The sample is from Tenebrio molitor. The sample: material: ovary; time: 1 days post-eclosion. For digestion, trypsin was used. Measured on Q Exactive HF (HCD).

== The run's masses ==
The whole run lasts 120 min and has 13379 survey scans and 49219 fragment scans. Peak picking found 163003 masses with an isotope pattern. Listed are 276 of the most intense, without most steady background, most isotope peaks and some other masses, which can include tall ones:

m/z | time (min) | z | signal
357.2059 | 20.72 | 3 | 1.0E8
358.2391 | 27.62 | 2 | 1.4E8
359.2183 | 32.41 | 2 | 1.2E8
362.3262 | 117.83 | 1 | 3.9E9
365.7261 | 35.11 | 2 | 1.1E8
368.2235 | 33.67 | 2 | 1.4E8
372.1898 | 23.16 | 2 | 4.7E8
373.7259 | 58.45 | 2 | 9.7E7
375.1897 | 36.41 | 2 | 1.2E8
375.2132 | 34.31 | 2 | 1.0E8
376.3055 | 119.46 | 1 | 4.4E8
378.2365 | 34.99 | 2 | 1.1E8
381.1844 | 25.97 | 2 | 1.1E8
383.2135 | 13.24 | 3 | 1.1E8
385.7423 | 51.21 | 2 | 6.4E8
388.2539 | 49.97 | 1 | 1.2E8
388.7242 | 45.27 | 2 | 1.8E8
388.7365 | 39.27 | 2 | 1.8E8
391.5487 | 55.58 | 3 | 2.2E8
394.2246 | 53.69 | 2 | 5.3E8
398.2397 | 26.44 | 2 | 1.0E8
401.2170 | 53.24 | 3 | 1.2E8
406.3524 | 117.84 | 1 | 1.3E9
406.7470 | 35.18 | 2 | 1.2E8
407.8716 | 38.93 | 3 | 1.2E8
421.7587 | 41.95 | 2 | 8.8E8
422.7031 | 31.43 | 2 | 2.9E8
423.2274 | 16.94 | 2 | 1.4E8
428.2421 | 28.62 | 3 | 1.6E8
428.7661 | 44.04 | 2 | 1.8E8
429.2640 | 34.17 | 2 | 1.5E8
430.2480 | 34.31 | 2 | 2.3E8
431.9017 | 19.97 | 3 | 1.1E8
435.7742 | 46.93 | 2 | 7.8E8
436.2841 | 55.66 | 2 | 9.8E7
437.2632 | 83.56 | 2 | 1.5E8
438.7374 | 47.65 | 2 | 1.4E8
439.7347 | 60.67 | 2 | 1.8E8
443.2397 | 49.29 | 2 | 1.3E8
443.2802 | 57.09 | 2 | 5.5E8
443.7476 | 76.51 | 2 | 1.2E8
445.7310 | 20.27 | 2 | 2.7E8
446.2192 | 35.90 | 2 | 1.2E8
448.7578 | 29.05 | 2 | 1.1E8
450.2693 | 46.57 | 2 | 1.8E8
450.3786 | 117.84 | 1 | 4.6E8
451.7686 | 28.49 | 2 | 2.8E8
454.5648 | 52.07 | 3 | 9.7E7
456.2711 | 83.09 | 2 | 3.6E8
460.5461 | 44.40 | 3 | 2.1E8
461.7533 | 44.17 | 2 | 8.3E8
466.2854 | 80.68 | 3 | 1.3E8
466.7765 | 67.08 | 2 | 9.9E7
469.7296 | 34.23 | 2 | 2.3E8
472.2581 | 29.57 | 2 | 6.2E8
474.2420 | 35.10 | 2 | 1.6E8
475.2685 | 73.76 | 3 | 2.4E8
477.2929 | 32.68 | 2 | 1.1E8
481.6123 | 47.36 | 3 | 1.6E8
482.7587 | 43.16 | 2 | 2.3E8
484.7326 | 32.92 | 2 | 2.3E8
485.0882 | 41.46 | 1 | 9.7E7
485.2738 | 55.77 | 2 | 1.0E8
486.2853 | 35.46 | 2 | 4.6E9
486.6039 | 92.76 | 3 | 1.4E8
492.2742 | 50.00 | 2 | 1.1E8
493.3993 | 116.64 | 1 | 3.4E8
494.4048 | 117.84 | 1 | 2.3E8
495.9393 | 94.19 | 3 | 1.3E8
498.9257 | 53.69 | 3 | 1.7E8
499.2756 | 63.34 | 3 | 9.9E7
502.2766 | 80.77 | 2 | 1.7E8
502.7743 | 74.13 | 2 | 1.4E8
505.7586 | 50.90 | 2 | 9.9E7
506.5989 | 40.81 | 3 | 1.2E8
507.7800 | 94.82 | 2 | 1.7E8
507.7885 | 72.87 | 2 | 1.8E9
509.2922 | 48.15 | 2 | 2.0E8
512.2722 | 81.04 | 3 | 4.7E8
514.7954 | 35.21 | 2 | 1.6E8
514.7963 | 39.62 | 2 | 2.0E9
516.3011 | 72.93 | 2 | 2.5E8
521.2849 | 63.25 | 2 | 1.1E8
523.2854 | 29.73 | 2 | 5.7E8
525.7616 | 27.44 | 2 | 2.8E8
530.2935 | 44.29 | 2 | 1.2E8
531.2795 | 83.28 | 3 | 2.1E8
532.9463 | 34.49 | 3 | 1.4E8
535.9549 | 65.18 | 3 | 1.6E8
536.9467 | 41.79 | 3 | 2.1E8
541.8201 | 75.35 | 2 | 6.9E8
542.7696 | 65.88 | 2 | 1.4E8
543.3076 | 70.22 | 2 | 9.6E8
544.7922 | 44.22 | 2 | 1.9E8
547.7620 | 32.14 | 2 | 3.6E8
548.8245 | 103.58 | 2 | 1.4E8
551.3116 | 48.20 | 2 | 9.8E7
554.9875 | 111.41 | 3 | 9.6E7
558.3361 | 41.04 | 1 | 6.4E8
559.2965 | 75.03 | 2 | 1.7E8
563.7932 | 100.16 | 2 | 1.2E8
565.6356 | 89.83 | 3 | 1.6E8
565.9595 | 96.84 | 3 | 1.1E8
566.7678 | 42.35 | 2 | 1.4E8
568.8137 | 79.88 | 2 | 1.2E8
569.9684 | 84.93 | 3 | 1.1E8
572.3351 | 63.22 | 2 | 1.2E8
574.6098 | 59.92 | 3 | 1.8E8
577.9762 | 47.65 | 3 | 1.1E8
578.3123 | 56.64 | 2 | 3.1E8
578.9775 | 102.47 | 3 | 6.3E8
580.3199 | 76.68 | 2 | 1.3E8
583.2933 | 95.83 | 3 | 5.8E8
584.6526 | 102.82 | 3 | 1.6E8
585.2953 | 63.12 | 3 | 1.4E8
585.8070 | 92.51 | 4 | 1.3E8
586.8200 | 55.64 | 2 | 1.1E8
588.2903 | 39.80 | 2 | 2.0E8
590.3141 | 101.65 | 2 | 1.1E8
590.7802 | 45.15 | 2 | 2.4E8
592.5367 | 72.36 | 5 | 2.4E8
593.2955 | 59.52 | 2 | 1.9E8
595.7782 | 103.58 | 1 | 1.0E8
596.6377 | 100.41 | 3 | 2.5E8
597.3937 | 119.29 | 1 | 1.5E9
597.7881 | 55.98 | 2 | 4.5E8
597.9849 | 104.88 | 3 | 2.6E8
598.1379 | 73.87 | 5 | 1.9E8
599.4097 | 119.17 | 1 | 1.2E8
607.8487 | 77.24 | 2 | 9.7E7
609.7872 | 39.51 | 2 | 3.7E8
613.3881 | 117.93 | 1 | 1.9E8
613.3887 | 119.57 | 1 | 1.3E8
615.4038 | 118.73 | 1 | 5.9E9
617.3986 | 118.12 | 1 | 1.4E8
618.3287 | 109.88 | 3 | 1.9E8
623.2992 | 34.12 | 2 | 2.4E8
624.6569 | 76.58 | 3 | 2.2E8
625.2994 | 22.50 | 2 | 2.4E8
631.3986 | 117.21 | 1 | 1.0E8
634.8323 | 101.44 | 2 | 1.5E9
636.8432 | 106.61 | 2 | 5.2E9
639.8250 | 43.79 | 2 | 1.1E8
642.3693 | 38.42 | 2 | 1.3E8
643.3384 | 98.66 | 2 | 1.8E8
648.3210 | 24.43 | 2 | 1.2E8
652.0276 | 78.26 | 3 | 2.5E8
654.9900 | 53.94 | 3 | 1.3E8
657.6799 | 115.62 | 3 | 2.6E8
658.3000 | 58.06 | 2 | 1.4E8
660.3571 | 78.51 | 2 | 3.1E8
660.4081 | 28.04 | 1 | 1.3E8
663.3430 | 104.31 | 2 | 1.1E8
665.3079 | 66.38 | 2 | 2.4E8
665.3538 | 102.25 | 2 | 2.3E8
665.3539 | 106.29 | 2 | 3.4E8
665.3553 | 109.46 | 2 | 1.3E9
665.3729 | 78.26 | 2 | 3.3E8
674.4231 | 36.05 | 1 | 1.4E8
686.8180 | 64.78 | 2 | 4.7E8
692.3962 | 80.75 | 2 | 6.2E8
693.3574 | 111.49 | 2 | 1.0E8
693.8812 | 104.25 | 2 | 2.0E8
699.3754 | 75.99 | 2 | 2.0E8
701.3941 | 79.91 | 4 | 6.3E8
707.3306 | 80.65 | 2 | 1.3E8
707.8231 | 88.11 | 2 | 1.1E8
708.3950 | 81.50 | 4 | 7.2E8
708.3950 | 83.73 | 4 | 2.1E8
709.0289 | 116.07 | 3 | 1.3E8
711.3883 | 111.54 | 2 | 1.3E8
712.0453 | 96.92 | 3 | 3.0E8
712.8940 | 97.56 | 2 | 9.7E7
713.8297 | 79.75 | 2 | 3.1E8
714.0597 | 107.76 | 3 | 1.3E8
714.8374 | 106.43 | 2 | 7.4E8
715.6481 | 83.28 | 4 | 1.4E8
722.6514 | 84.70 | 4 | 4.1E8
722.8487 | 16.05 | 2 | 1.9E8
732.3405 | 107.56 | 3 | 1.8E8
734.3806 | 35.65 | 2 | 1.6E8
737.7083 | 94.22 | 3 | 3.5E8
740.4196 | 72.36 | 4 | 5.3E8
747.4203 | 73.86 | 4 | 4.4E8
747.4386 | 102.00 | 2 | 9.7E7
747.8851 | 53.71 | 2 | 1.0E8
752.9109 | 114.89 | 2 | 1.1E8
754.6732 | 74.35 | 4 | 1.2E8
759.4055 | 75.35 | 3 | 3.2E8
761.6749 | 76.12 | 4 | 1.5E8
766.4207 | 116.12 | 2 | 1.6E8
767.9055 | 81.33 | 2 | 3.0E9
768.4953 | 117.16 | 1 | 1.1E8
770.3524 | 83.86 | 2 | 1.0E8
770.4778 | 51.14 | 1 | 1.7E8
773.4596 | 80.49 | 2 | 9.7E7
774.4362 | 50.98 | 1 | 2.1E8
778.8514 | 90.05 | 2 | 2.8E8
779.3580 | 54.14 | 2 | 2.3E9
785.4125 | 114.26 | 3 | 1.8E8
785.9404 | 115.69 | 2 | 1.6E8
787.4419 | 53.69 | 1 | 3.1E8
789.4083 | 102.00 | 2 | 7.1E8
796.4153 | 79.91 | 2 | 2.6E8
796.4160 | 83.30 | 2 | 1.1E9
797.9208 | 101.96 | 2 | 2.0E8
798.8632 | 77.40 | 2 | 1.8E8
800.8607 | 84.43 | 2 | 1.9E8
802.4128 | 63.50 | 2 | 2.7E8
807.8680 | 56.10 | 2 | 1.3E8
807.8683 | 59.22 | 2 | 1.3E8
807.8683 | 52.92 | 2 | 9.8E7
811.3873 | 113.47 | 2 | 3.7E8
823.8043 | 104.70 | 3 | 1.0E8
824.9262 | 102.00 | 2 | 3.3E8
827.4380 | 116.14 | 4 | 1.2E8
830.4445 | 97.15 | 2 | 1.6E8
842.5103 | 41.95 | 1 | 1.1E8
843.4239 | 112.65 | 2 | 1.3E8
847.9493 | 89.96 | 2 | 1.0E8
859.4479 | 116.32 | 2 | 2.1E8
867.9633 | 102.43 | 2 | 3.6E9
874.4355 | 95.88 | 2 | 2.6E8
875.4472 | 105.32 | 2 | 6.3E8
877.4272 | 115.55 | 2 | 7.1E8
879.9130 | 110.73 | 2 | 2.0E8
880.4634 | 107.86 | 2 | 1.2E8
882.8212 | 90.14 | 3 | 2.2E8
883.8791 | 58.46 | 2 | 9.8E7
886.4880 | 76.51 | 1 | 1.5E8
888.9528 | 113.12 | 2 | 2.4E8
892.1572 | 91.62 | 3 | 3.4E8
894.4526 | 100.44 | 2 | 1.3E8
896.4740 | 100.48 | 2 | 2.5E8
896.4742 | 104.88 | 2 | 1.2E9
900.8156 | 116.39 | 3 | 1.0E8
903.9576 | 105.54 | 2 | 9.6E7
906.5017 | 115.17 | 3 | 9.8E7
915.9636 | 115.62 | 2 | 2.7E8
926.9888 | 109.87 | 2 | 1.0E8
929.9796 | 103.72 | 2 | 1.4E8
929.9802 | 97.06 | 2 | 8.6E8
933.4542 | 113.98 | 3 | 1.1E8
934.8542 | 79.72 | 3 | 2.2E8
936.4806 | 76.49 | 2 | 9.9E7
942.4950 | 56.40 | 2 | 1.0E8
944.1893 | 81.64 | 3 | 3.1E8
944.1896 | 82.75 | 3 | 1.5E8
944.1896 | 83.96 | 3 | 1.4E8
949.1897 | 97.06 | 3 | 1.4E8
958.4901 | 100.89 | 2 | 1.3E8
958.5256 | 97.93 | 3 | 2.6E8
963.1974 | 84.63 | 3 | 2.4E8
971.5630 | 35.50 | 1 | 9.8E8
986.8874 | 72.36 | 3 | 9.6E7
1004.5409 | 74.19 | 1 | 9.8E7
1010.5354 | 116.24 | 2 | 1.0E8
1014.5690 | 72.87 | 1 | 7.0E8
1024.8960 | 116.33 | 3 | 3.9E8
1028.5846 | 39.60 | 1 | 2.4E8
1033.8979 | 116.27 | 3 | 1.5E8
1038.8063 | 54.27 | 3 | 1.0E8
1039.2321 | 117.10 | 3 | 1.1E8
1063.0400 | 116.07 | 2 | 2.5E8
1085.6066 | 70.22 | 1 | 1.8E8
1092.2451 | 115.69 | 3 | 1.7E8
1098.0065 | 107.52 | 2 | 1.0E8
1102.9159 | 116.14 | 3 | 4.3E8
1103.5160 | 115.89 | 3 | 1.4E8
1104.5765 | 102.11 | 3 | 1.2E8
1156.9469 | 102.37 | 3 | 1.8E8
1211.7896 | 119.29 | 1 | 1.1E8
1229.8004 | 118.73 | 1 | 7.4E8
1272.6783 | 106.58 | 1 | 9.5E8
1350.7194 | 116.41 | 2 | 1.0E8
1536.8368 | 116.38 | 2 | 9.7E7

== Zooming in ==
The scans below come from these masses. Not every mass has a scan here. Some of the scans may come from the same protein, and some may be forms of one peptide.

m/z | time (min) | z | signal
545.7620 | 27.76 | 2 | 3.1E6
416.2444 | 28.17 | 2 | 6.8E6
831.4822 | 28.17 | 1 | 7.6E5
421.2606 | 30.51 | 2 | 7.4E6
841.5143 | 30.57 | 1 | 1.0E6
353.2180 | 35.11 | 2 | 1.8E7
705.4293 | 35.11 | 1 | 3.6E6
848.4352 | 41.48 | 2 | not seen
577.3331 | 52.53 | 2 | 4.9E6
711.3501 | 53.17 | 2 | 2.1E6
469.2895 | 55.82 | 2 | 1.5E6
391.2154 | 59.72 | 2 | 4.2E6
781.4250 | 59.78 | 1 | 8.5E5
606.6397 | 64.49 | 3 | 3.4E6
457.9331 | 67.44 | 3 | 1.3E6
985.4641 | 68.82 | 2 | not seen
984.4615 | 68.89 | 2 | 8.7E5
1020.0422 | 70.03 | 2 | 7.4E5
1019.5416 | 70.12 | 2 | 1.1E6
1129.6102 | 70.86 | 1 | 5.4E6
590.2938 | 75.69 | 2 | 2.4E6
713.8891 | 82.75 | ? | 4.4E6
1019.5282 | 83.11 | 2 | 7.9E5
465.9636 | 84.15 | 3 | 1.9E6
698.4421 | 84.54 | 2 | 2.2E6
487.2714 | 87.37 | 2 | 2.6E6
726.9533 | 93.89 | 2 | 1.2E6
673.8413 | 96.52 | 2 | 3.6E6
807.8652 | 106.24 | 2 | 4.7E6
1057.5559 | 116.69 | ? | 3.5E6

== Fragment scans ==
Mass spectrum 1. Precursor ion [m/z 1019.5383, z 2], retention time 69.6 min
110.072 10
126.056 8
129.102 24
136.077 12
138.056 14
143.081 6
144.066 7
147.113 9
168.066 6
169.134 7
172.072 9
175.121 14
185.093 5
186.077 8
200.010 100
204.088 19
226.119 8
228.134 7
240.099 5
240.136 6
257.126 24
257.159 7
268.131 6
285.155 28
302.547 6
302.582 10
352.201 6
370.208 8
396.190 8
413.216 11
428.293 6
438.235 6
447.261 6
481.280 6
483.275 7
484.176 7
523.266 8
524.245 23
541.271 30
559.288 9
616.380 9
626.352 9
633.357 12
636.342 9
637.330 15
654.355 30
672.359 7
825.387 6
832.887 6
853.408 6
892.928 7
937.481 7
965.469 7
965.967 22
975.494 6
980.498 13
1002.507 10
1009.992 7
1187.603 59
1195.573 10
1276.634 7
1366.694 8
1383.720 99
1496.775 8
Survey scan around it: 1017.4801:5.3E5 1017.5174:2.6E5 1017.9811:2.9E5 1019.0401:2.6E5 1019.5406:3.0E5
Match: NGIQQIPVPNQSQSVGATAK selected as M+1 0.90
Source protein: Mannosyl-oligosaccharide glucosidase (GEV33_010447, A0A8J6LAN3)
Identified fragments:
129.102 → y1-H2O
147.113 → y1
172.072 → b2
228.134 → internal VGA
257.126 → internal QQ
257.159 → a3
268.131 → b3-NH3
285.155 → b3
370.208 → internal IQQ
396.190 → b4-NH3
413.216 → b4
447.261 → y5
523.266 → b5-H2O
524.245 → b5-NH3
541.271 → b5
633.357 → y7
636.342 → b6-H2O
637.330 → b6-NH3
654.355 → b6
1187.603 → y12
1366.694 → y14-NH3
1383.720 → y14

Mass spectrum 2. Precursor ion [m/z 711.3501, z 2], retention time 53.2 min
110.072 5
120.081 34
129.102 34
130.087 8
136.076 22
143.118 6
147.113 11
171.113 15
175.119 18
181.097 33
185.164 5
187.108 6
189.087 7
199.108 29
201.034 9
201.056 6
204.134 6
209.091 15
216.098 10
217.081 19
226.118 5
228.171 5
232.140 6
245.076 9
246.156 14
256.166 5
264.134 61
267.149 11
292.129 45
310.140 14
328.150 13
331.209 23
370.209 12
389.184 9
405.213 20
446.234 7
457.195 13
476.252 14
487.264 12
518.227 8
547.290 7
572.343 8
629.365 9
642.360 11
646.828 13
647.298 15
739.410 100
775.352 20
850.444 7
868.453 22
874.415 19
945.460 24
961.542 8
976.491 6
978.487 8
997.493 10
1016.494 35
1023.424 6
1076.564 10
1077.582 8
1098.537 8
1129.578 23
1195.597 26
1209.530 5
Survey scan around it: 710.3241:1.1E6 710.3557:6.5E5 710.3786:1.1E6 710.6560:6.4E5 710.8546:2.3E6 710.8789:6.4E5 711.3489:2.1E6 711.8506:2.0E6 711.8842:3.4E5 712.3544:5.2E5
Match: EPPTEEPPVDVGR 0.99
Source protein: Mannosyl-oligosaccharide glucosidase (GEV33_010447, A0A8J6LAN3)
Identified fragments:
175.119 → y1
199.108 → a2
209.091 → b2-H2O
232.140 → y2
310.140 → internal PTE-H2O
328.150 → internal PTE
331.209 → y3
370.209 → y7++
446.234 → y4
457.195 → internal PTEE
642.360 → y6
646.828 → y12++
739.410 → y7
850.444 → y8-H2O
868.453 → y8
997.493 → y9
1098.537 → y10
1195.597 → y11

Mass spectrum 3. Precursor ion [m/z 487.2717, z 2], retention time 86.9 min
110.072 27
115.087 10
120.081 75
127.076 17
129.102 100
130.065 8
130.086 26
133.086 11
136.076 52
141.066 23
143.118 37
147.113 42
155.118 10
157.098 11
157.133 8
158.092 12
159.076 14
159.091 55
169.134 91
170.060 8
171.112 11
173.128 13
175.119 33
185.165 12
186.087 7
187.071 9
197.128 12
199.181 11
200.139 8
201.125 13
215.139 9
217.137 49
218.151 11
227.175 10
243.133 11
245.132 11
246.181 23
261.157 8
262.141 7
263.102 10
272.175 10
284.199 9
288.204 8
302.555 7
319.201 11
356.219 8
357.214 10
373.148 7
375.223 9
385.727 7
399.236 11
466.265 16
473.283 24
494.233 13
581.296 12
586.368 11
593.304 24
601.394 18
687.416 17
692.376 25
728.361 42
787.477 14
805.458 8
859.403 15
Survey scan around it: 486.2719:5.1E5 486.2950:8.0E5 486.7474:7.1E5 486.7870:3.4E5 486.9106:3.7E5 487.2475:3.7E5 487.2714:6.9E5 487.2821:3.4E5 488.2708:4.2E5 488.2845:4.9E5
Match: ADWLLEVK 0.60
Source protein: Aspartate aminotransferase (GEV33_011180, A0A8J6HCM0), if the peptide is right
Identified fragments:
129.102 → y1-H2O
130.086 → y1-NH3
147.113 → y1
159.076 → a2
159.091 → imm. W
187.071 → b2
246.181 → y2
356.219 → internal LLE
357.214 → y3-H2O
373.148 → b3
375.223 → y3
385.727 → y6-NH3++
601.394 → y5
728.361 → b6
787.477 → y6

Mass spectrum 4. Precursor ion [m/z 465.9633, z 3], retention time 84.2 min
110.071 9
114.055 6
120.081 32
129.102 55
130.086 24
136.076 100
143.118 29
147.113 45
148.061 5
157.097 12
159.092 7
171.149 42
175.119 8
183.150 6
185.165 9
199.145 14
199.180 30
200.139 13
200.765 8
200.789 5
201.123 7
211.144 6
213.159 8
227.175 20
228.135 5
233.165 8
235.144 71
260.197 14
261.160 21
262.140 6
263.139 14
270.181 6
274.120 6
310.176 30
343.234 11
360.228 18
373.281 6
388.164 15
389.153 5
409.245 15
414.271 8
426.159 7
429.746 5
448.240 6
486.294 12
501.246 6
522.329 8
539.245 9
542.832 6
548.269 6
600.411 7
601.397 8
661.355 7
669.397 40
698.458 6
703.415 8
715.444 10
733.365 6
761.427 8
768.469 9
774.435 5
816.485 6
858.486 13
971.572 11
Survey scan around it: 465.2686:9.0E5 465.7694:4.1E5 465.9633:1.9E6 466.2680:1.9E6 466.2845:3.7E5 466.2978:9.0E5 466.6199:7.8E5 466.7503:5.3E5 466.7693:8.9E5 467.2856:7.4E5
Match: VVLLLC[+57.0215]NLKPVK 0.99
Source protein: Mannosyl-oligosaccharide glucosidase (GEV33_010447, A0A8J6LAN3)
Identified fragments:
129.102 → y1-H2O
130.086 → y1-NH3
147.113 → y1
171.149 → a2
199.145 → b2
343.234 → y3
429.746 → y7++
486.294 → y8++
542.832 → y9++
698.458 → y6
858.486 → y7
971.572 → y8

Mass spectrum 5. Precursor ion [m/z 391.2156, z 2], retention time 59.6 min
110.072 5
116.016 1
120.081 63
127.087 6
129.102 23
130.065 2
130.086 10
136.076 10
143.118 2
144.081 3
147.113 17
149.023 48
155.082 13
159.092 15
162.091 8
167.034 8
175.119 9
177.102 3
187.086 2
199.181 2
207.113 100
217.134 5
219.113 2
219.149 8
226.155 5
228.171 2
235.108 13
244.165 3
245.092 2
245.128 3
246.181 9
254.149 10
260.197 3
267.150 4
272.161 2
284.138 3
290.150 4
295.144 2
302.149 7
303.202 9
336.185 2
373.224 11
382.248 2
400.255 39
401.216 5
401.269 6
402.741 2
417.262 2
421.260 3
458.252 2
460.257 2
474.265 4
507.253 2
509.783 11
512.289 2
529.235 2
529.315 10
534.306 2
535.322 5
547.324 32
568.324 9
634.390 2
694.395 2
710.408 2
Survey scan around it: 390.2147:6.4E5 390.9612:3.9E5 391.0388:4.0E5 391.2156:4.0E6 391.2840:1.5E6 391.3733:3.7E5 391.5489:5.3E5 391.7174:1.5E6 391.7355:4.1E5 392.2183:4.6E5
Match: SFFPGVK 0.99
Source protein: Aspartate aminotransferase (GEV33_011180, A0A8J6HCM0)
Identified fragments:
120.081 → imm. F
127.087 → internal PG-CO
129.102 → y1-H2O
130.086 → y1-NH3
147.113 → y1
155.082 → internal PG
207.113 → a2
217.134 → internal FP-CO
228.171 → y2-H2O
235.108 → b2
245.128 → internal FP
246.181 → y2
254.149 → internal PGV
267.150 → internal FF-CO
295.144 → internal FF
302.149 → internal FPG
303.202 → y3
382.248 → y4-H2O
400.255 → y4
401.216 → internal FPGV
547.324 → y5
694.395 → y6

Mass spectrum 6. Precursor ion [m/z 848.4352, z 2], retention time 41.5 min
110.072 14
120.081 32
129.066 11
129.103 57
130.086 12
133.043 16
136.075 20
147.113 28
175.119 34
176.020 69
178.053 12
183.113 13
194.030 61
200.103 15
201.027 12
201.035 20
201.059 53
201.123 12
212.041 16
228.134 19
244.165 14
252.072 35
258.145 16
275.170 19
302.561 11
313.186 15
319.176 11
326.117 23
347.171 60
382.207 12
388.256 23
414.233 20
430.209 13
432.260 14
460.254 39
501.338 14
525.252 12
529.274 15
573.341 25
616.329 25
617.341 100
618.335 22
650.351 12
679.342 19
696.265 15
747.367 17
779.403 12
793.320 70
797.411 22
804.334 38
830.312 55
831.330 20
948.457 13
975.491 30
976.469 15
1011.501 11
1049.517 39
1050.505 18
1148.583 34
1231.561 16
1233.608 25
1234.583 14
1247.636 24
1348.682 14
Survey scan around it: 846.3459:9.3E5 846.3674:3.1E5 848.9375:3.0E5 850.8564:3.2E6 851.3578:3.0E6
Match: AGAFTVVTENKEETAK selected as M+1 0.99
Source protein: Aspartate aminotransferase (GEV33_011180, A0A8J6HCM0)
Identified fragments:
120.081 → imm. F
129.066 → b2
129.103 → y1-H2O
130.086 → y1-NH3
147.113 → y1
200.103 → b3
201.123 → y2-NH3
319.176 → a4
347.171 → b4
430.209 → b5-H2O
525.252 → y9++
529.274 → b6-H2O
948.457 → y8
1049.517 → y9
1148.583 → y10
1247.636 → b12
1348.682 → y12

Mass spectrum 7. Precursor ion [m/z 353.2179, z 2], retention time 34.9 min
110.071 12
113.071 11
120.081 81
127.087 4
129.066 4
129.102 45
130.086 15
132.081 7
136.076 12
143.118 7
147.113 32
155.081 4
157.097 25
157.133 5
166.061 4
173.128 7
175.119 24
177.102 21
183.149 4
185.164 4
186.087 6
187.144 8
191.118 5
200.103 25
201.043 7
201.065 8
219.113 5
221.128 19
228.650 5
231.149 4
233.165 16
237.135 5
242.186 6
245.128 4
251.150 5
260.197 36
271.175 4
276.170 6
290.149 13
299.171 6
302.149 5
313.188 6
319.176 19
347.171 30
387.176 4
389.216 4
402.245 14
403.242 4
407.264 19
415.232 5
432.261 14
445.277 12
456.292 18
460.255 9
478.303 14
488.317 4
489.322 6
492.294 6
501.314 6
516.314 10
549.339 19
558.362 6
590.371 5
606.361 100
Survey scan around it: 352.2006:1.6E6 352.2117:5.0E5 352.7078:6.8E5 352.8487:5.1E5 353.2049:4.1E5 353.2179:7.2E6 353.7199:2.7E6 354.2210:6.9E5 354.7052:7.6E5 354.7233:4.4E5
Match: VGAAFLK 0.99
Source protein: Aspartate aminotransferase (GEV33_011180, A0A8J6HCM0)
Identified fragments:
120.081 → imm. F
129.066 → internal GA
129.102 → a2
130.086 → y1-NH3
147.113 → y1
157.097 → b2
191.118 → internal AF-CO
200.103 → internal GAA
219.113 → internal AF
242.186 → y2-H2O
260.197 → y2
271.175 → a4
290.149 → internal AAF
299.171 → b4
347.171 → internal GAAF
407.264 → y3
478.303 → y4
549.339 → y5
606.361 → y6

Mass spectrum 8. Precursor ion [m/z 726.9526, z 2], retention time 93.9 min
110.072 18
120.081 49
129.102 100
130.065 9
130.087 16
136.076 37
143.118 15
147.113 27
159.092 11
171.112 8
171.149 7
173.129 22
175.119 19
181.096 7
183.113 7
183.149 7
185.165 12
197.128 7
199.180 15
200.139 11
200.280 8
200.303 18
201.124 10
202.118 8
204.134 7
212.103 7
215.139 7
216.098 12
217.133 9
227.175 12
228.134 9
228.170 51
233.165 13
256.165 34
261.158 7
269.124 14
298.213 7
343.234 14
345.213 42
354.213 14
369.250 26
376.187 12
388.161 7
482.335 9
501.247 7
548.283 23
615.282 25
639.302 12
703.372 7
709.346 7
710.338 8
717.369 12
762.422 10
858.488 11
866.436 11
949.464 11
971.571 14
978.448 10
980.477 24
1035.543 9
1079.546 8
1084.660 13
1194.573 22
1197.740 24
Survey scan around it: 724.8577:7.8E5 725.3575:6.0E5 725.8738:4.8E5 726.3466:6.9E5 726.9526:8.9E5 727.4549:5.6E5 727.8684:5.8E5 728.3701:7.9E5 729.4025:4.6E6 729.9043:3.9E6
Against scan 4, the neutral mass is about 57.02 Da heavier. Shared peaks include scan 4's y1, y3, y7 and y8. Shifted by that mass: scan 4's b2 to 256.165.
Match: [+57.0215]-VVLLLC[+57.0215]NLKPVK 0.65
Source protein: Mannosyl-oligosaccharide glucosidase (GEV33_010447, A0A8J6LAN3), if the peptide is right
Identified fragments:
129.102 → a1
130.087 → y1-NH3
147.113 → y1
228.170 → a2
256.165 → b2
343.234 → y3
369.250 → b3
482.335 → b4
501.247 → internal LLC[+57.0215]N
858.488 → y7
971.571 → y8
1084.660 → y9
1197.740 → y10

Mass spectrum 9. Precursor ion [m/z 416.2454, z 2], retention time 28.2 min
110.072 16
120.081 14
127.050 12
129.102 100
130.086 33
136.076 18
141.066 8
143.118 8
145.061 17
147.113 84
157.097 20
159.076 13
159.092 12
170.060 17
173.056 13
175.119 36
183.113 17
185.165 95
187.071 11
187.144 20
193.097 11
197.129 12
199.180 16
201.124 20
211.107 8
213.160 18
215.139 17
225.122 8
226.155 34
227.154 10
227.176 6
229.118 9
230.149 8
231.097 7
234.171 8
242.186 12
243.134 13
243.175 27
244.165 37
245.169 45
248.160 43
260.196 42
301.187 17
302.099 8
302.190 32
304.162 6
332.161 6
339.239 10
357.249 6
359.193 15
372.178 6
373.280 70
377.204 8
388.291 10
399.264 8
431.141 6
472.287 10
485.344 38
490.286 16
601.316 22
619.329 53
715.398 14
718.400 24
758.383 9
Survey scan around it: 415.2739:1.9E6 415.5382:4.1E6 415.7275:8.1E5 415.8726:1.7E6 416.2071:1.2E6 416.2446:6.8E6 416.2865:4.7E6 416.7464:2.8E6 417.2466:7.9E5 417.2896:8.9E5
Match: LVELETK 0.99
Source protein: Mannosyl-oligosaccharide glucosidase (GEV33_010447, A0A8J6LAN3)
Identified fragments:
129.102 → y1-H2O
130.086 → y1-NH3
147.113 → y1
185.165 → a2
213.160 → b2
230.149 → y2-H2O
248.160 → y2
359.193 → y3-H2O
372.178 → internal ELE
377.204 → y3
490.286 → y4
601.316 → y5-H2O
619.329 → y5
718.400 → y6

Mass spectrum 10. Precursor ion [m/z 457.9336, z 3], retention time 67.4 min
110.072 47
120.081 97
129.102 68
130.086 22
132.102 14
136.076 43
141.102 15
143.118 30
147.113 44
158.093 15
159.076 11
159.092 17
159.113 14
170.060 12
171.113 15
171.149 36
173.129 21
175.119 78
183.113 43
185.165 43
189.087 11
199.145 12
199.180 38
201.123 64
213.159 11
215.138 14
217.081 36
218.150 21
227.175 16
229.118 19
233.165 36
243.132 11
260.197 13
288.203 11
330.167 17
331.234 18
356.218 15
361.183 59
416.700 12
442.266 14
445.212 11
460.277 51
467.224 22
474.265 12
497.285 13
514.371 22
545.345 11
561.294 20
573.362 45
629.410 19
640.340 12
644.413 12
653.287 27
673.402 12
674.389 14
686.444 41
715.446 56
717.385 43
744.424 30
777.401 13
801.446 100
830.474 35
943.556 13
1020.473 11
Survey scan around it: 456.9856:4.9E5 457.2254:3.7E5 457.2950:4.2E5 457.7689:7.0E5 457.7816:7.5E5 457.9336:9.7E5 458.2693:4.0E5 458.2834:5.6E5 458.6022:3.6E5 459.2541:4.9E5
Match: IVSEILGDEKLR 0.90
Source protein: Aspartate aminotransferase (GEV33_011180, A0A8J6HCM0)
Identified fragments:
158.093 → y1-NH3
175.119 → y1
185.165 → a2
213.159 → b2
288.203 → y2
545.345 → y4
717.385 → y6
830.474 → y7
943.556 → y8

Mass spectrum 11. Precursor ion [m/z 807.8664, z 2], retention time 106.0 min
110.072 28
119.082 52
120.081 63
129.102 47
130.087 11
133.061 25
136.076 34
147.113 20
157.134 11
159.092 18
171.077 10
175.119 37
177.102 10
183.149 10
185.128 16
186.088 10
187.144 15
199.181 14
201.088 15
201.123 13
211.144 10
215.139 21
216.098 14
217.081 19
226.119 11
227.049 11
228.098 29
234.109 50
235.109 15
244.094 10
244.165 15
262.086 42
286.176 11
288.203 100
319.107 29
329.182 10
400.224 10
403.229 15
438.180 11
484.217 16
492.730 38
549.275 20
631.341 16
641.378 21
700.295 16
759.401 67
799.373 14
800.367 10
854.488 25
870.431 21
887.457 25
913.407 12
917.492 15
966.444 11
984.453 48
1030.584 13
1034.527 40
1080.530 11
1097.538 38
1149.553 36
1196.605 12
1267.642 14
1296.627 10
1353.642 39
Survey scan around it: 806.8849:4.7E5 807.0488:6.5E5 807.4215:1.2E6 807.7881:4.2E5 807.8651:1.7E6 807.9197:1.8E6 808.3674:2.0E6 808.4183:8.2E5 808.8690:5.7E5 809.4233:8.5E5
Match: TC[+57.0215]GFDFQGALDDIR 0.99
Source protein: Aspartate aminotransferase (GEV33_011180, A0A8J6HCM0)
Identified fragments:
120.081 → imm. F
175.119 → y1
262.086 → b2
288.203 → y2
319.107 → b3
403.229 → y3
631.341 → y5
759.401 → y7
870.431 → y8-NH3
887.457 → y8
1034.527 → y9
1149.553 → y10
1296.627 → y11
1353.642 → y12
Likely co-fragmented peptide: EYHGNVVNALVALTN, 2+, precursor 807.42. Ions: y1 133.061, y2 234.109, b7 799.373, b9 984.453, b10 1097.538, b11 1196.605, b12 1267.642

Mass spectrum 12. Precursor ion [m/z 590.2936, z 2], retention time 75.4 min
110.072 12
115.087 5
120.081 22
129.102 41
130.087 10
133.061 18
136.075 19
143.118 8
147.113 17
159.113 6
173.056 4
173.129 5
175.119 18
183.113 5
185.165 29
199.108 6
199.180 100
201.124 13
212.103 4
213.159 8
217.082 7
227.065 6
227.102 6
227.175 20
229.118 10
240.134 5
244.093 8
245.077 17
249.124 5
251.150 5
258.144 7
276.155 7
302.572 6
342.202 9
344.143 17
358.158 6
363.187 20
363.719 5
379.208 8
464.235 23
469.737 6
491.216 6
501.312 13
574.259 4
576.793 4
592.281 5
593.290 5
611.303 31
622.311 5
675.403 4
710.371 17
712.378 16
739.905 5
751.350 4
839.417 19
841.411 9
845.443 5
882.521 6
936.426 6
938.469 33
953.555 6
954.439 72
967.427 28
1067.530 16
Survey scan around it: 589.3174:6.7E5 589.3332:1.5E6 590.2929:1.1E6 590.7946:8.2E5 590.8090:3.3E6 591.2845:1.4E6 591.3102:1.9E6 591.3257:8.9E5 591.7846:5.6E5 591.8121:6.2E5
Match: VISEENFWR 0.90
Source protein: Uncharacterized protein (GEV33_008559, A0A8J6HGZ8)
Identified fragments:
120.081 → imm. F
175.119 → y1
185.165 → a2
213.159 → b2
622.311 → y4
751.350 → y5
967.427 → y7

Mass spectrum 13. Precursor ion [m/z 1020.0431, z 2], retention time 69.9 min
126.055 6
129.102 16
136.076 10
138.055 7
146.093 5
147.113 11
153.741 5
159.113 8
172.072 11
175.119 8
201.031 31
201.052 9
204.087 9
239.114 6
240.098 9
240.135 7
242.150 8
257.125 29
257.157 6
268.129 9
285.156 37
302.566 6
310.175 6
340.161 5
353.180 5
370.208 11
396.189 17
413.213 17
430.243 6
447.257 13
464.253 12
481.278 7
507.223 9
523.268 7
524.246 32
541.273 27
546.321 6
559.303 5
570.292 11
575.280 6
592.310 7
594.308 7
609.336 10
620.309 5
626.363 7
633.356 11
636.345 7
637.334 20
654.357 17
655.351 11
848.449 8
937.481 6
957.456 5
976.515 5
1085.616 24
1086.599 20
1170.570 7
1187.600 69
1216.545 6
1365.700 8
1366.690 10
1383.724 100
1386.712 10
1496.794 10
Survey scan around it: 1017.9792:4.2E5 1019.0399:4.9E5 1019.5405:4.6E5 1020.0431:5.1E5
Match: NGIQQIPVPNQSQSVGATAK selected as M+2 0.99
Source protein: Mannosyl-oligosaccharide glucosidase (GEV33_010447, A0A8J6LAN3)
Identified fragments:
129.102 → y1-H2O
147.113 → y1
172.072 → b2
242.150 → internal IQ
257.125 → internal QQ
268.129 → b3-NH3
285.156 → b3
340.161 → internal PNQ
370.208 → internal IQQ
396.189 → b4-NH3
413.213 → b4
447.257 → y5
523.268 → b5-H2O
524.246 → b5-NH3
541.273 → b5
546.321 → y6
594.308 → y12++
626.363 → a6
633.356 → y7
636.345 → b6-H2O
637.334 → b6-NH3
654.357 → b6
848.449 → y9
976.515 → y10
1170.570 → y12-NH3
1187.600 → y12
1366.690 → y14-NH3
1383.724 → y14
1386.712 → b13-H2O

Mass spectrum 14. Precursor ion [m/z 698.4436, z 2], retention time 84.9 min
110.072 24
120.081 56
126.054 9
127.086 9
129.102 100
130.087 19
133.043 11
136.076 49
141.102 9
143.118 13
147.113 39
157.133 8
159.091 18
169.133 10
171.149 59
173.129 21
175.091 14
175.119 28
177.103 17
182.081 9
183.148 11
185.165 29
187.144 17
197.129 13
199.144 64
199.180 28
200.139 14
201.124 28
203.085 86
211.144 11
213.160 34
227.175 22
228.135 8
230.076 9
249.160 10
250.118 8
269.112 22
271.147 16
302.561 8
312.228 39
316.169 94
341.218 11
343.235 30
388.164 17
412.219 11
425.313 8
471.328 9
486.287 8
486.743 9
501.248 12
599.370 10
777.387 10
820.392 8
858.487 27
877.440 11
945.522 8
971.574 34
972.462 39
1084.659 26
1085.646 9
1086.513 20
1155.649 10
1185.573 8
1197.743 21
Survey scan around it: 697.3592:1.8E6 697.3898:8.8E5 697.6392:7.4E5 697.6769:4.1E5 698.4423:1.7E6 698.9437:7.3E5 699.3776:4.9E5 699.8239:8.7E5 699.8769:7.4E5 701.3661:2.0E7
The same neutral mass as scan 4, at another charge. The peaks in common include that scan's b2, y1, y3, y7, y8 and y8++.
Match: VVLLLC[+57.0215]NLKPVK 0.99
Source protein: Mannosyl-oligosaccharide glucosidase (GEV33_010447, A0A8J6LAN3)
Identified fragments:
129.102 → y1-H2O
130.087 → y1-NH3
133.043 → imm. C(cam)
147.113 → y1
171.149 → a2
199.144 → b2
312.228 → b3
341.218 → y6-NH3++
343.235 → y3
388.164 → internal LC[+57.0215]N
425.313 → b4
471.328 → y4
486.287 → y8++
501.248 → internal LLC[+57.0215]N
599.370 → y10++
858.487 → y7
971.574 → y8
1084.659 → y9
1197.743 → y10

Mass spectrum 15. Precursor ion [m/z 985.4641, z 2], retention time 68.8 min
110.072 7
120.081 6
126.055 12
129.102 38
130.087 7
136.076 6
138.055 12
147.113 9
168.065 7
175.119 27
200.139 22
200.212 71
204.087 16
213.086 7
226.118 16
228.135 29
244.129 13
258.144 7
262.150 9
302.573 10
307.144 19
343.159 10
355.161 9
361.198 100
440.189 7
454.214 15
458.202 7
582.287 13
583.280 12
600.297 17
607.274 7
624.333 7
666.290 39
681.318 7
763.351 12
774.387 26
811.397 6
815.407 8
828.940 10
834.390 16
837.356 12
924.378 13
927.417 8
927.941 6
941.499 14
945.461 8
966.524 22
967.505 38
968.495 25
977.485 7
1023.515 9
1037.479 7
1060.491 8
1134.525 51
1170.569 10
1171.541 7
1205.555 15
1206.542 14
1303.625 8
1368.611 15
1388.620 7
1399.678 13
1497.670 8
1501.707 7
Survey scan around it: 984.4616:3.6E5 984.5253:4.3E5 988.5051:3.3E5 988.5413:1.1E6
Match: NLDKEYAPISGNPDFC[+57.0215]K selected as M+2 0.99
Source protein: Aspartate aminotransferase (GEV33_011180, A0A8J6HCM0)
Identified fragments:
120.081 → imm. F
129.102 → y1-H2O
130.087 → y1-NH3
136.076 → imm. Y
147.113 → y1
200.139 → a2
228.135 → b2
258.144 → internal ISG
307.144 → y2
343.159 → b3
454.214 → y3
582.287 → b5-H2O
583.280 → b5-NH3
600.297 → b5
666.290 → y5
763.351 → b6
834.390 → b7
837.356 → y7
924.378 → y8
1037.479 → y9
1134.525 → y10
1170.569 → b11-H2O
1171.541 → b11-NH3
1205.555 → y11
1368.611 → y12
1399.678 → b13
1497.670 → y13

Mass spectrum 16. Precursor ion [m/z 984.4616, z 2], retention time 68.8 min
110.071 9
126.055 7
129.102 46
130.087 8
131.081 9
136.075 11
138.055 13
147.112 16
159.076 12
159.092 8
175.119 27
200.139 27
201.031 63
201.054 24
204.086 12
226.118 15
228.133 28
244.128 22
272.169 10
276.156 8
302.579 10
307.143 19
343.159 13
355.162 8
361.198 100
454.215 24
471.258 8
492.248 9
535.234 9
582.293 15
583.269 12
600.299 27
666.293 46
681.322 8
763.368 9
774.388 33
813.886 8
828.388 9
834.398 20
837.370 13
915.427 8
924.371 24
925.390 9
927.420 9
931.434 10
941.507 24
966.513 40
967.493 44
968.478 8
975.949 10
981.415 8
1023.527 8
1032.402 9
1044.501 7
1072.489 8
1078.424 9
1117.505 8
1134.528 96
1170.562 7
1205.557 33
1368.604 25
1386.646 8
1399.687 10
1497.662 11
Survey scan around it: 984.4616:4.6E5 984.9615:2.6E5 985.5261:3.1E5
Match: NLDKEYAPISGNPDFC[+57.0215]K 0.99
Source protein: Aspartate aminotransferase (GEV33_011180, A0A8J6HCM0)
Identified fragments:
129.102 → y1-H2O
130.087 → y1-NH3
136.075 → imm. Y
147.112 → y1
200.139 → a2
228.133 → b2
244.128 → internal DK
307.143 → y2
343.159 → b3
454.215 → y3
471.258 → b4
492.248 → internal KEYA
582.293 → b5-H2O
583.269 → b5-NH3
600.299 → b5
666.293 → y5
763.368 → b6
834.398 → b7
837.370 → y7
924.371 → y8
931.434 → b8
975.949 → prec-NH3++
1117.505 → y10-NH3
1134.528 → y10
1170.562 → b11-H2O
1205.557 → y11
1368.604 → y12
1399.687 → b13
1497.662 → y13

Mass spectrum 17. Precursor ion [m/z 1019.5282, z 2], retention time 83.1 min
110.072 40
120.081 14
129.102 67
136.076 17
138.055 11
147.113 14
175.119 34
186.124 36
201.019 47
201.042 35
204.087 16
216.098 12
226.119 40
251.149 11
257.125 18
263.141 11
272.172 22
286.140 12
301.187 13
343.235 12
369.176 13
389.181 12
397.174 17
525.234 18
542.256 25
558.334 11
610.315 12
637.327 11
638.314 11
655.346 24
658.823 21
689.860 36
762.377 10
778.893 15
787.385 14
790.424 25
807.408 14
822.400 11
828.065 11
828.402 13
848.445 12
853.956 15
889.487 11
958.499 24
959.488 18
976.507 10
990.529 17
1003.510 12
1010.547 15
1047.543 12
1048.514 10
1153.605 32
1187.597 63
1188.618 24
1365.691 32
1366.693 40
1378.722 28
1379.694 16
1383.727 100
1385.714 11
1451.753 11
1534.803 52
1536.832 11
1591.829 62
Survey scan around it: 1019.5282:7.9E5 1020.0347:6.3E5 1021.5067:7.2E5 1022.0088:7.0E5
Match: N[+0.9840]GIQQIPVPNQSQSVGATAK 0.80
Source protein: Mannosyl-oligosaccharide glucosidase (GEV33_010447, A0A8J6LAN3), if the peptide is right
Identified fragments:
129.102 → y1-H2O
147.113 → y1
286.140 → b3
301.187 → y3-H2O
397.174 → b4-NH3
525.234 → b5-NH3
542.256 → b5
637.327 → b6-H2O
638.314 → b6-NH3
655.346 → b6
848.445 → y9
958.499 → y10-H2O
959.488 → y10-NH3
976.507 → y10
1187.597 → y12
1365.691 → y14-H2O
1366.693 → y14-NH3
1383.727 → y14
1591.829 → b15

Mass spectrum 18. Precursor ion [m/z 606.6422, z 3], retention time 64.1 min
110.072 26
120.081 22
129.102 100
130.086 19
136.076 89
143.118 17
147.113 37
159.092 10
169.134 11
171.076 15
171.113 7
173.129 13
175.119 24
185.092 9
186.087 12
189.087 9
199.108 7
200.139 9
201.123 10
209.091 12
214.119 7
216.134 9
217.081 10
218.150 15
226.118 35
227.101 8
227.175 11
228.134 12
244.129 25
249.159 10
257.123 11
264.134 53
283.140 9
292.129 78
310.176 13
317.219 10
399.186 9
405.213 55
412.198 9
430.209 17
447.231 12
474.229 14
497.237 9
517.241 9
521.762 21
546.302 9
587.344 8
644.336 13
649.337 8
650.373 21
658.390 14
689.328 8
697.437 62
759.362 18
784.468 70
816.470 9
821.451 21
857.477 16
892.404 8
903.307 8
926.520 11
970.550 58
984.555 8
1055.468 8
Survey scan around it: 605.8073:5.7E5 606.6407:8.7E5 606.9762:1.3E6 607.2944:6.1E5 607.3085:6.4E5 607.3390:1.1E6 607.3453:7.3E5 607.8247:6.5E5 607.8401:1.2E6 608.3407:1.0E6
Match: SELHSLNSEYNNIVAK 0.90
Source protein: Mannosyl-oligosaccharide glucosidase (GEV33_010447, A0A8J6LAN3)
Identified fragments:
110.072 → imm. H
129.102 → y1-H2O
130.086 → y1-NH3
136.076 → imm. Y
147.113 → y1
189.087 → a2
200.139 → y2-H2O
201.123 → y2-NH3
217.081 → b2
218.150 → y2
317.219 → y3
649.337 → b6-H2O
658.390 → y6
821.451 → y7

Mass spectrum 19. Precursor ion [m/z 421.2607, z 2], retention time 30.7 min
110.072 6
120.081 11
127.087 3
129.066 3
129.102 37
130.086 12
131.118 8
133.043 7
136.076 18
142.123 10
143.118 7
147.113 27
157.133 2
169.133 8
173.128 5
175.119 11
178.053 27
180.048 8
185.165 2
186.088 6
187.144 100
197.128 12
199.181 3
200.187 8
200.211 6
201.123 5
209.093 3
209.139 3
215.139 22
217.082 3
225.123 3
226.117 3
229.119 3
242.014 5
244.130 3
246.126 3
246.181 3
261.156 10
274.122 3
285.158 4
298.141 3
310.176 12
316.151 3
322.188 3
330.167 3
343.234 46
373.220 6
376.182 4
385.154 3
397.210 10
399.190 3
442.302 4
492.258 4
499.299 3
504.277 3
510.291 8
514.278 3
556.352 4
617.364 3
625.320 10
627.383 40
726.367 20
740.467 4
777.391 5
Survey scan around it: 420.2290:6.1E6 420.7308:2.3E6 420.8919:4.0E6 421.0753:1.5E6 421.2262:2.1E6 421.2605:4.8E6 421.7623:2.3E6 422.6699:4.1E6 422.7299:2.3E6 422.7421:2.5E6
Match: TLANVPVK 0.99
Source protein: Mannosyl-oligosaccharide glucosidase (GEV33_010447, A0A8J6LAN3)
Identified fragments:
129.102 → y1-H2O
130.086 → y1-NH3
147.113 → y1
186.088 → internal AN
187.144 → a2
197.128 → b2-H2O
215.139 → b2
246.181 → y2
285.158 → internal ANV
343.234 → y3
442.302 → y4
627.383 → y6
740.467 → y7
Likely co-fragmented peptide: ITDLSYK, 2+, precursor 420.23. Ions: y2 310.176, b3 330.167, y3 397.210, y4 510.291, y5 625.320, y6 726.367

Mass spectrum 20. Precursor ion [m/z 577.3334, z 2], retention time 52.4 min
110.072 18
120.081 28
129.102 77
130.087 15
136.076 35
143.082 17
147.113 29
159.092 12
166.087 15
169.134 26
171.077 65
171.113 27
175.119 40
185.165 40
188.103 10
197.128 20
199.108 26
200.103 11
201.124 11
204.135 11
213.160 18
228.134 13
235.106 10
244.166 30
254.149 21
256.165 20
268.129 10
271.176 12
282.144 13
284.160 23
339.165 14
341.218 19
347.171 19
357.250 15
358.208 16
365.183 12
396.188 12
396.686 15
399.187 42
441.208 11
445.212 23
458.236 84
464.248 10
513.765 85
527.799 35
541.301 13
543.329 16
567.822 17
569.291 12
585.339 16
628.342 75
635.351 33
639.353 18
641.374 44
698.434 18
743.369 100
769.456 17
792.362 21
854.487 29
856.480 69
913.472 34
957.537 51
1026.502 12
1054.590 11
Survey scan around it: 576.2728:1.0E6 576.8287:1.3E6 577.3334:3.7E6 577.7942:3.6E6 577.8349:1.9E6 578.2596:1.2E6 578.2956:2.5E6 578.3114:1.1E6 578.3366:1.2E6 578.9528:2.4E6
Match: VPTSALNINPK 0.99
Source protein: Serpin domain-containing protein (GEV33_015516, A0A8J6L3X2)
Identified fragments:
129.102 → y1-H2O
130.087 → y1-NH3
147.113 → y1
169.134 → a2
197.128 → b2
244.166 → y2
358.208 → y3
527.799 → y10++
585.339 → y5
769.456 → y7
957.537 → y9
1054.590 → y10

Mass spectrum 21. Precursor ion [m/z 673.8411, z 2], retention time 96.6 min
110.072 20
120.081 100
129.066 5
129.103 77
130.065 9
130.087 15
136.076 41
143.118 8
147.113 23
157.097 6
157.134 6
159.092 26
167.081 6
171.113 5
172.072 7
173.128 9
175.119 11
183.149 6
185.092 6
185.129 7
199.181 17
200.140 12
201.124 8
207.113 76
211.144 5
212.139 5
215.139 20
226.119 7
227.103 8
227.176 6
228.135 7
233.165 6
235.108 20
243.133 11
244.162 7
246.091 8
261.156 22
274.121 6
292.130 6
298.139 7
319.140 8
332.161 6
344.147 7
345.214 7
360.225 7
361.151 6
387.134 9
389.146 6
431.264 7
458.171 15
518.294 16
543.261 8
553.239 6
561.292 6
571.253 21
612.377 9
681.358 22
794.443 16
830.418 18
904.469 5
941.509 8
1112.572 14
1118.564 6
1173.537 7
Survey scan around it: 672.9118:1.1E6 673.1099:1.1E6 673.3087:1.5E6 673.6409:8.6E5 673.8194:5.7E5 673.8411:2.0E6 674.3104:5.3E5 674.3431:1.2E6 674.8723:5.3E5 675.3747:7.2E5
Match: SFGNFLYSAVNK 0.99
Source protein: Uncharacterized protein (GEV33_008559, A0A8J6HGZ8)
Identified fragments:
120.081 → imm. F
129.103 → y1-H2O
130.087 → y1-NH3
136.076 → imm. Y
143.118 → internal AV-CO
147.113 → y1
171.113 → internal AV
172.072 → internal GN
207.113 → a2
235.108 → b2
261.156 → y2
274.121 → b3-H2O
292.130 → b3
319.140 → internal FGN
360.225 → y3
389.146 → b4-NH3
431.264 → y4
518.294 → y5
553.239 → b5
681.358 → y6
794.443 → y7
941.509 → y8
1112.572 → y10

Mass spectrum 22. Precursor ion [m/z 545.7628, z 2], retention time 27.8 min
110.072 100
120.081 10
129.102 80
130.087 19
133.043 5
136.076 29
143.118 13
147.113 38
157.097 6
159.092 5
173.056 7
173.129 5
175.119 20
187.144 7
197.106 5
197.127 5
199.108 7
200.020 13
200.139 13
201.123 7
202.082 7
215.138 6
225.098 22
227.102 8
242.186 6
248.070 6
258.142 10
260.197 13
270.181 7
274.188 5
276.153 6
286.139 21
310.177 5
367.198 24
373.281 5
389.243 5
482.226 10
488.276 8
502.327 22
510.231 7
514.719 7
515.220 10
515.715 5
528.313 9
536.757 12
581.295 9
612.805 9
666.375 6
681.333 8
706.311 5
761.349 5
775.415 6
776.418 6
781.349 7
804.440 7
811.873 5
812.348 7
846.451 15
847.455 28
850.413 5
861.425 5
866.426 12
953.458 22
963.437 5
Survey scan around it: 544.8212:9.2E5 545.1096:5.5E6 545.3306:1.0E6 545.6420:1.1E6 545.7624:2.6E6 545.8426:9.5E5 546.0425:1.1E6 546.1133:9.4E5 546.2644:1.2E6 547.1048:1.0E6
Match: HSGLDVDGYK 0.99
Source protein: Aspartate aminotransferase (GEV33_011180, A0A8J6HCM0)
Identified fragments:
110.072 → imm. H
129.102 → y1-H2O
130.087 → y1-NH3
136.076 → imm. Y
147.113 → y1
173.056 → internal DG
197.106 → a2
225.098 → b2
286.139 → internal GLD
310.177 → y2
367.198 → y3
482.226 → y4
510.231 → b5
536.757 → prec-H2O++
581.295 → y5
706.311 → b7-H2O
781.349 → b8
866.426 → y8
953.458 → y9

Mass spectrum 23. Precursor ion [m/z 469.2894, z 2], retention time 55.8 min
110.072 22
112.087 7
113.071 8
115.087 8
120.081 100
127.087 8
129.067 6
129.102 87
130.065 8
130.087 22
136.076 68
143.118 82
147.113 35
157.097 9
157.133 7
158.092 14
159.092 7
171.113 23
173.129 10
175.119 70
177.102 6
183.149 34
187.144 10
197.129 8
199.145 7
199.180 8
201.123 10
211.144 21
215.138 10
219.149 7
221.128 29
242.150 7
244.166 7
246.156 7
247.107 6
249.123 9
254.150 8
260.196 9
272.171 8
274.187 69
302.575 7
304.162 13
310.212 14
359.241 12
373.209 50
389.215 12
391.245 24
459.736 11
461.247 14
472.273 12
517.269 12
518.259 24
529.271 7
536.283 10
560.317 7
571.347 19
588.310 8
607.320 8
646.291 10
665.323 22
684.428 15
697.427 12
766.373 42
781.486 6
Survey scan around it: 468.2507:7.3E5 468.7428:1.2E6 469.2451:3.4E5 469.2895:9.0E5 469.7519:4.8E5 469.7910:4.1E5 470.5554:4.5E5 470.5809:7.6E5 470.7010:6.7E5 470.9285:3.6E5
Match: GVPLVVPEK 0.99
Source protein: Mannosyl-oligosaccharide glucosidase (GEV33_010447, A0A8J6LAN3)
Identified fragments:
129.102 → a2
130.087 → y1-NH3
147.113 → y1
157.097 → b2
254.150 → b3
310.212 → internal VPL
373.209 → y3
391.245 → y7++
472.273 → y4
571.347 → y5
684.428 → y6
781.486 → y7
Likely co-fragmented peptide: GITFEDVR, 2+, precursor 468.74. Ions: b2 171.113, y1 175.119, y2 274.187, y3 389.215, y4 518.259, y5 665.323, y6 766.373

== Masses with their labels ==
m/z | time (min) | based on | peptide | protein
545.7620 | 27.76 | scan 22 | HSGLDVDGYK | Aspartate aminotransferase (A0A8J6HCM0)
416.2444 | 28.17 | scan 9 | LVELETK | Mannosyl-oligosaccharide glucosidase (A0A8J6LAN3)
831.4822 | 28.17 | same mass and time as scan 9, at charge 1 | LVELETK | Mannosyl-oligosaccharide glucosidase (A0A8J6LAN3)
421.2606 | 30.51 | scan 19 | TLANVPVK | Mannosyl-oligosaccharide glucosidase (A0A8J6LAN3)
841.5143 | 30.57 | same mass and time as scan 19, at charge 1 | TLANVPVK | Mannosyl-oligosaccharide glucosidase (A0A8J6LAN3)
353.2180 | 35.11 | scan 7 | VGAAFLK | Aspartate aminotransferase (A0A8J6HCM0)
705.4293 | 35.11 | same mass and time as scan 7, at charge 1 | VGAAFLK | Aspartate aminotransferase (A0A8J6HCM0)
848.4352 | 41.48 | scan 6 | AGAFTVVTENKEETAK selected as M+1 | Aspartate aminotransferase (A0A8J6HCM0)
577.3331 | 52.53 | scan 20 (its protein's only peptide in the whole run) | VPTSALNINPK | Serpin domain-containing protein (A0A8J6L3X2) (rests on one peptide)
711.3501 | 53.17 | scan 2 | EPPTEEPPVDVGR | Mannosyl-oligosaccharide glucosidase (A0A8J6LAN3)
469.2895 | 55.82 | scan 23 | GVPLVVPEK | Mannosyl-oligosaccharide glucosidase (A0A8J6LAN3)
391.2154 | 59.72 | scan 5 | SFFPGVK | Aspartate aminotransferase (A0A8J6HCM0)
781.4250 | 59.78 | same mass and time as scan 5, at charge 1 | SFFPGVK | Aspartate aminotransferase (A0A8J6HCM0)
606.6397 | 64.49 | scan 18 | SELHSLNSEYNNIVAK | Mannosyl-oligosaccharide glucosidase (A0A8J6LAN3)
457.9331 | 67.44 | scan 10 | IVSEILGDEKLR | Aspartate aminotransferase (A0A8J6HCM0)
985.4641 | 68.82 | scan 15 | NLDKEYAPISGNPDFC[+57.0215]K selected as M+2 | Aspartate aminotransferase (A0A8J6HCM0)
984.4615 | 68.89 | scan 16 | NLDKEYAPISGNPDFC[+57.0215]K | Aspartate aminotransferase (A0A8J6HCM0)
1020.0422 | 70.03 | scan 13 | NGIQQIPVPNQSQSVGATAK selected as M+2 | Mannosyl-oligosaccharide glucosidase (A0A8J6LAN3)
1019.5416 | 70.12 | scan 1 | NGIQQIPVPNQSQSVGATAK selected as M+1 | Mannosyl-oligosaccharide glucosidase (A0A8J6LAN3)
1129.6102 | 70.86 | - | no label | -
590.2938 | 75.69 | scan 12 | VISEENFWR | Uncharacterized protein (A0A8J6HGZ8)
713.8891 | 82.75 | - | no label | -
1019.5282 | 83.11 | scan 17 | N[+0.9840]GIQQIPVPNQSQSVGATAK (uncertain) | Mannosyl-oligosaccharide glucosidase (A0A8J6LAN3), if the peptide is right
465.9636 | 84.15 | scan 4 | VVLLLC[+57.0215]NLKPVK | Mannosyl-oligosaccharide glucosidase (A0A8J6LAN3)
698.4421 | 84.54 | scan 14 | VVLLLC[+57.0215]NLKPVK | Mannosyl-oligosaccharide glucosidase (A0A8J6LAN3)
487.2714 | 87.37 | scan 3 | ADWLLEVK (uncertain) | Aspartate aminotransferase (A0A8J6HCM0), if the peptide is right
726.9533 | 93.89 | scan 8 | [+57.0215]-VVLLLC[+57.0215]NLKPVK (uncertain) | Mannosyl-oligosaccharide glucosidase (A0A8J6LAN3), if the peptide is right
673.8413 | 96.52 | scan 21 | SFGNFLYSAVNK | Uncharacterized protein (A0A8J6HGZ8)
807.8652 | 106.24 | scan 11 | TC[+57.0215]GFDFQGALDDIR | Aspartate aminotransferase (A0A8J6HCM0)
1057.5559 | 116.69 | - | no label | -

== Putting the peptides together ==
- Scans 1, 2, 4, 9, 13, 14, 18, 19 and 23: 7 peptides of Mannosyl-oligosaccharide glucosidase (GEV33_010447, A0A8J6LAN3). These scans cover residues 1045-1060, 1080-1106, 1141-1153, 1205-1216, 1289-1297 and 1304-1311 of its 1311 residues. Scans 8 and 17 may belong here too.
- Scans 5, 6, 7, 10, 11, 15, 16 and 22: 7 peptides of Aspartate aminotransferase (GEV33_011180, A0A8J6HCM0). These scans cover residues 54-70, 103-116, 134-143, 149-162, 251-266 and 289-300 of its 393 residues. Scan 3 may belong here too.
- Scans 12 and 21: 2 peptides of Uncharacterized protein (GEV33_008559, A0A8J6HGZ8). These scans cover residues 959-970 and 1082-1090 of its 1264 residues.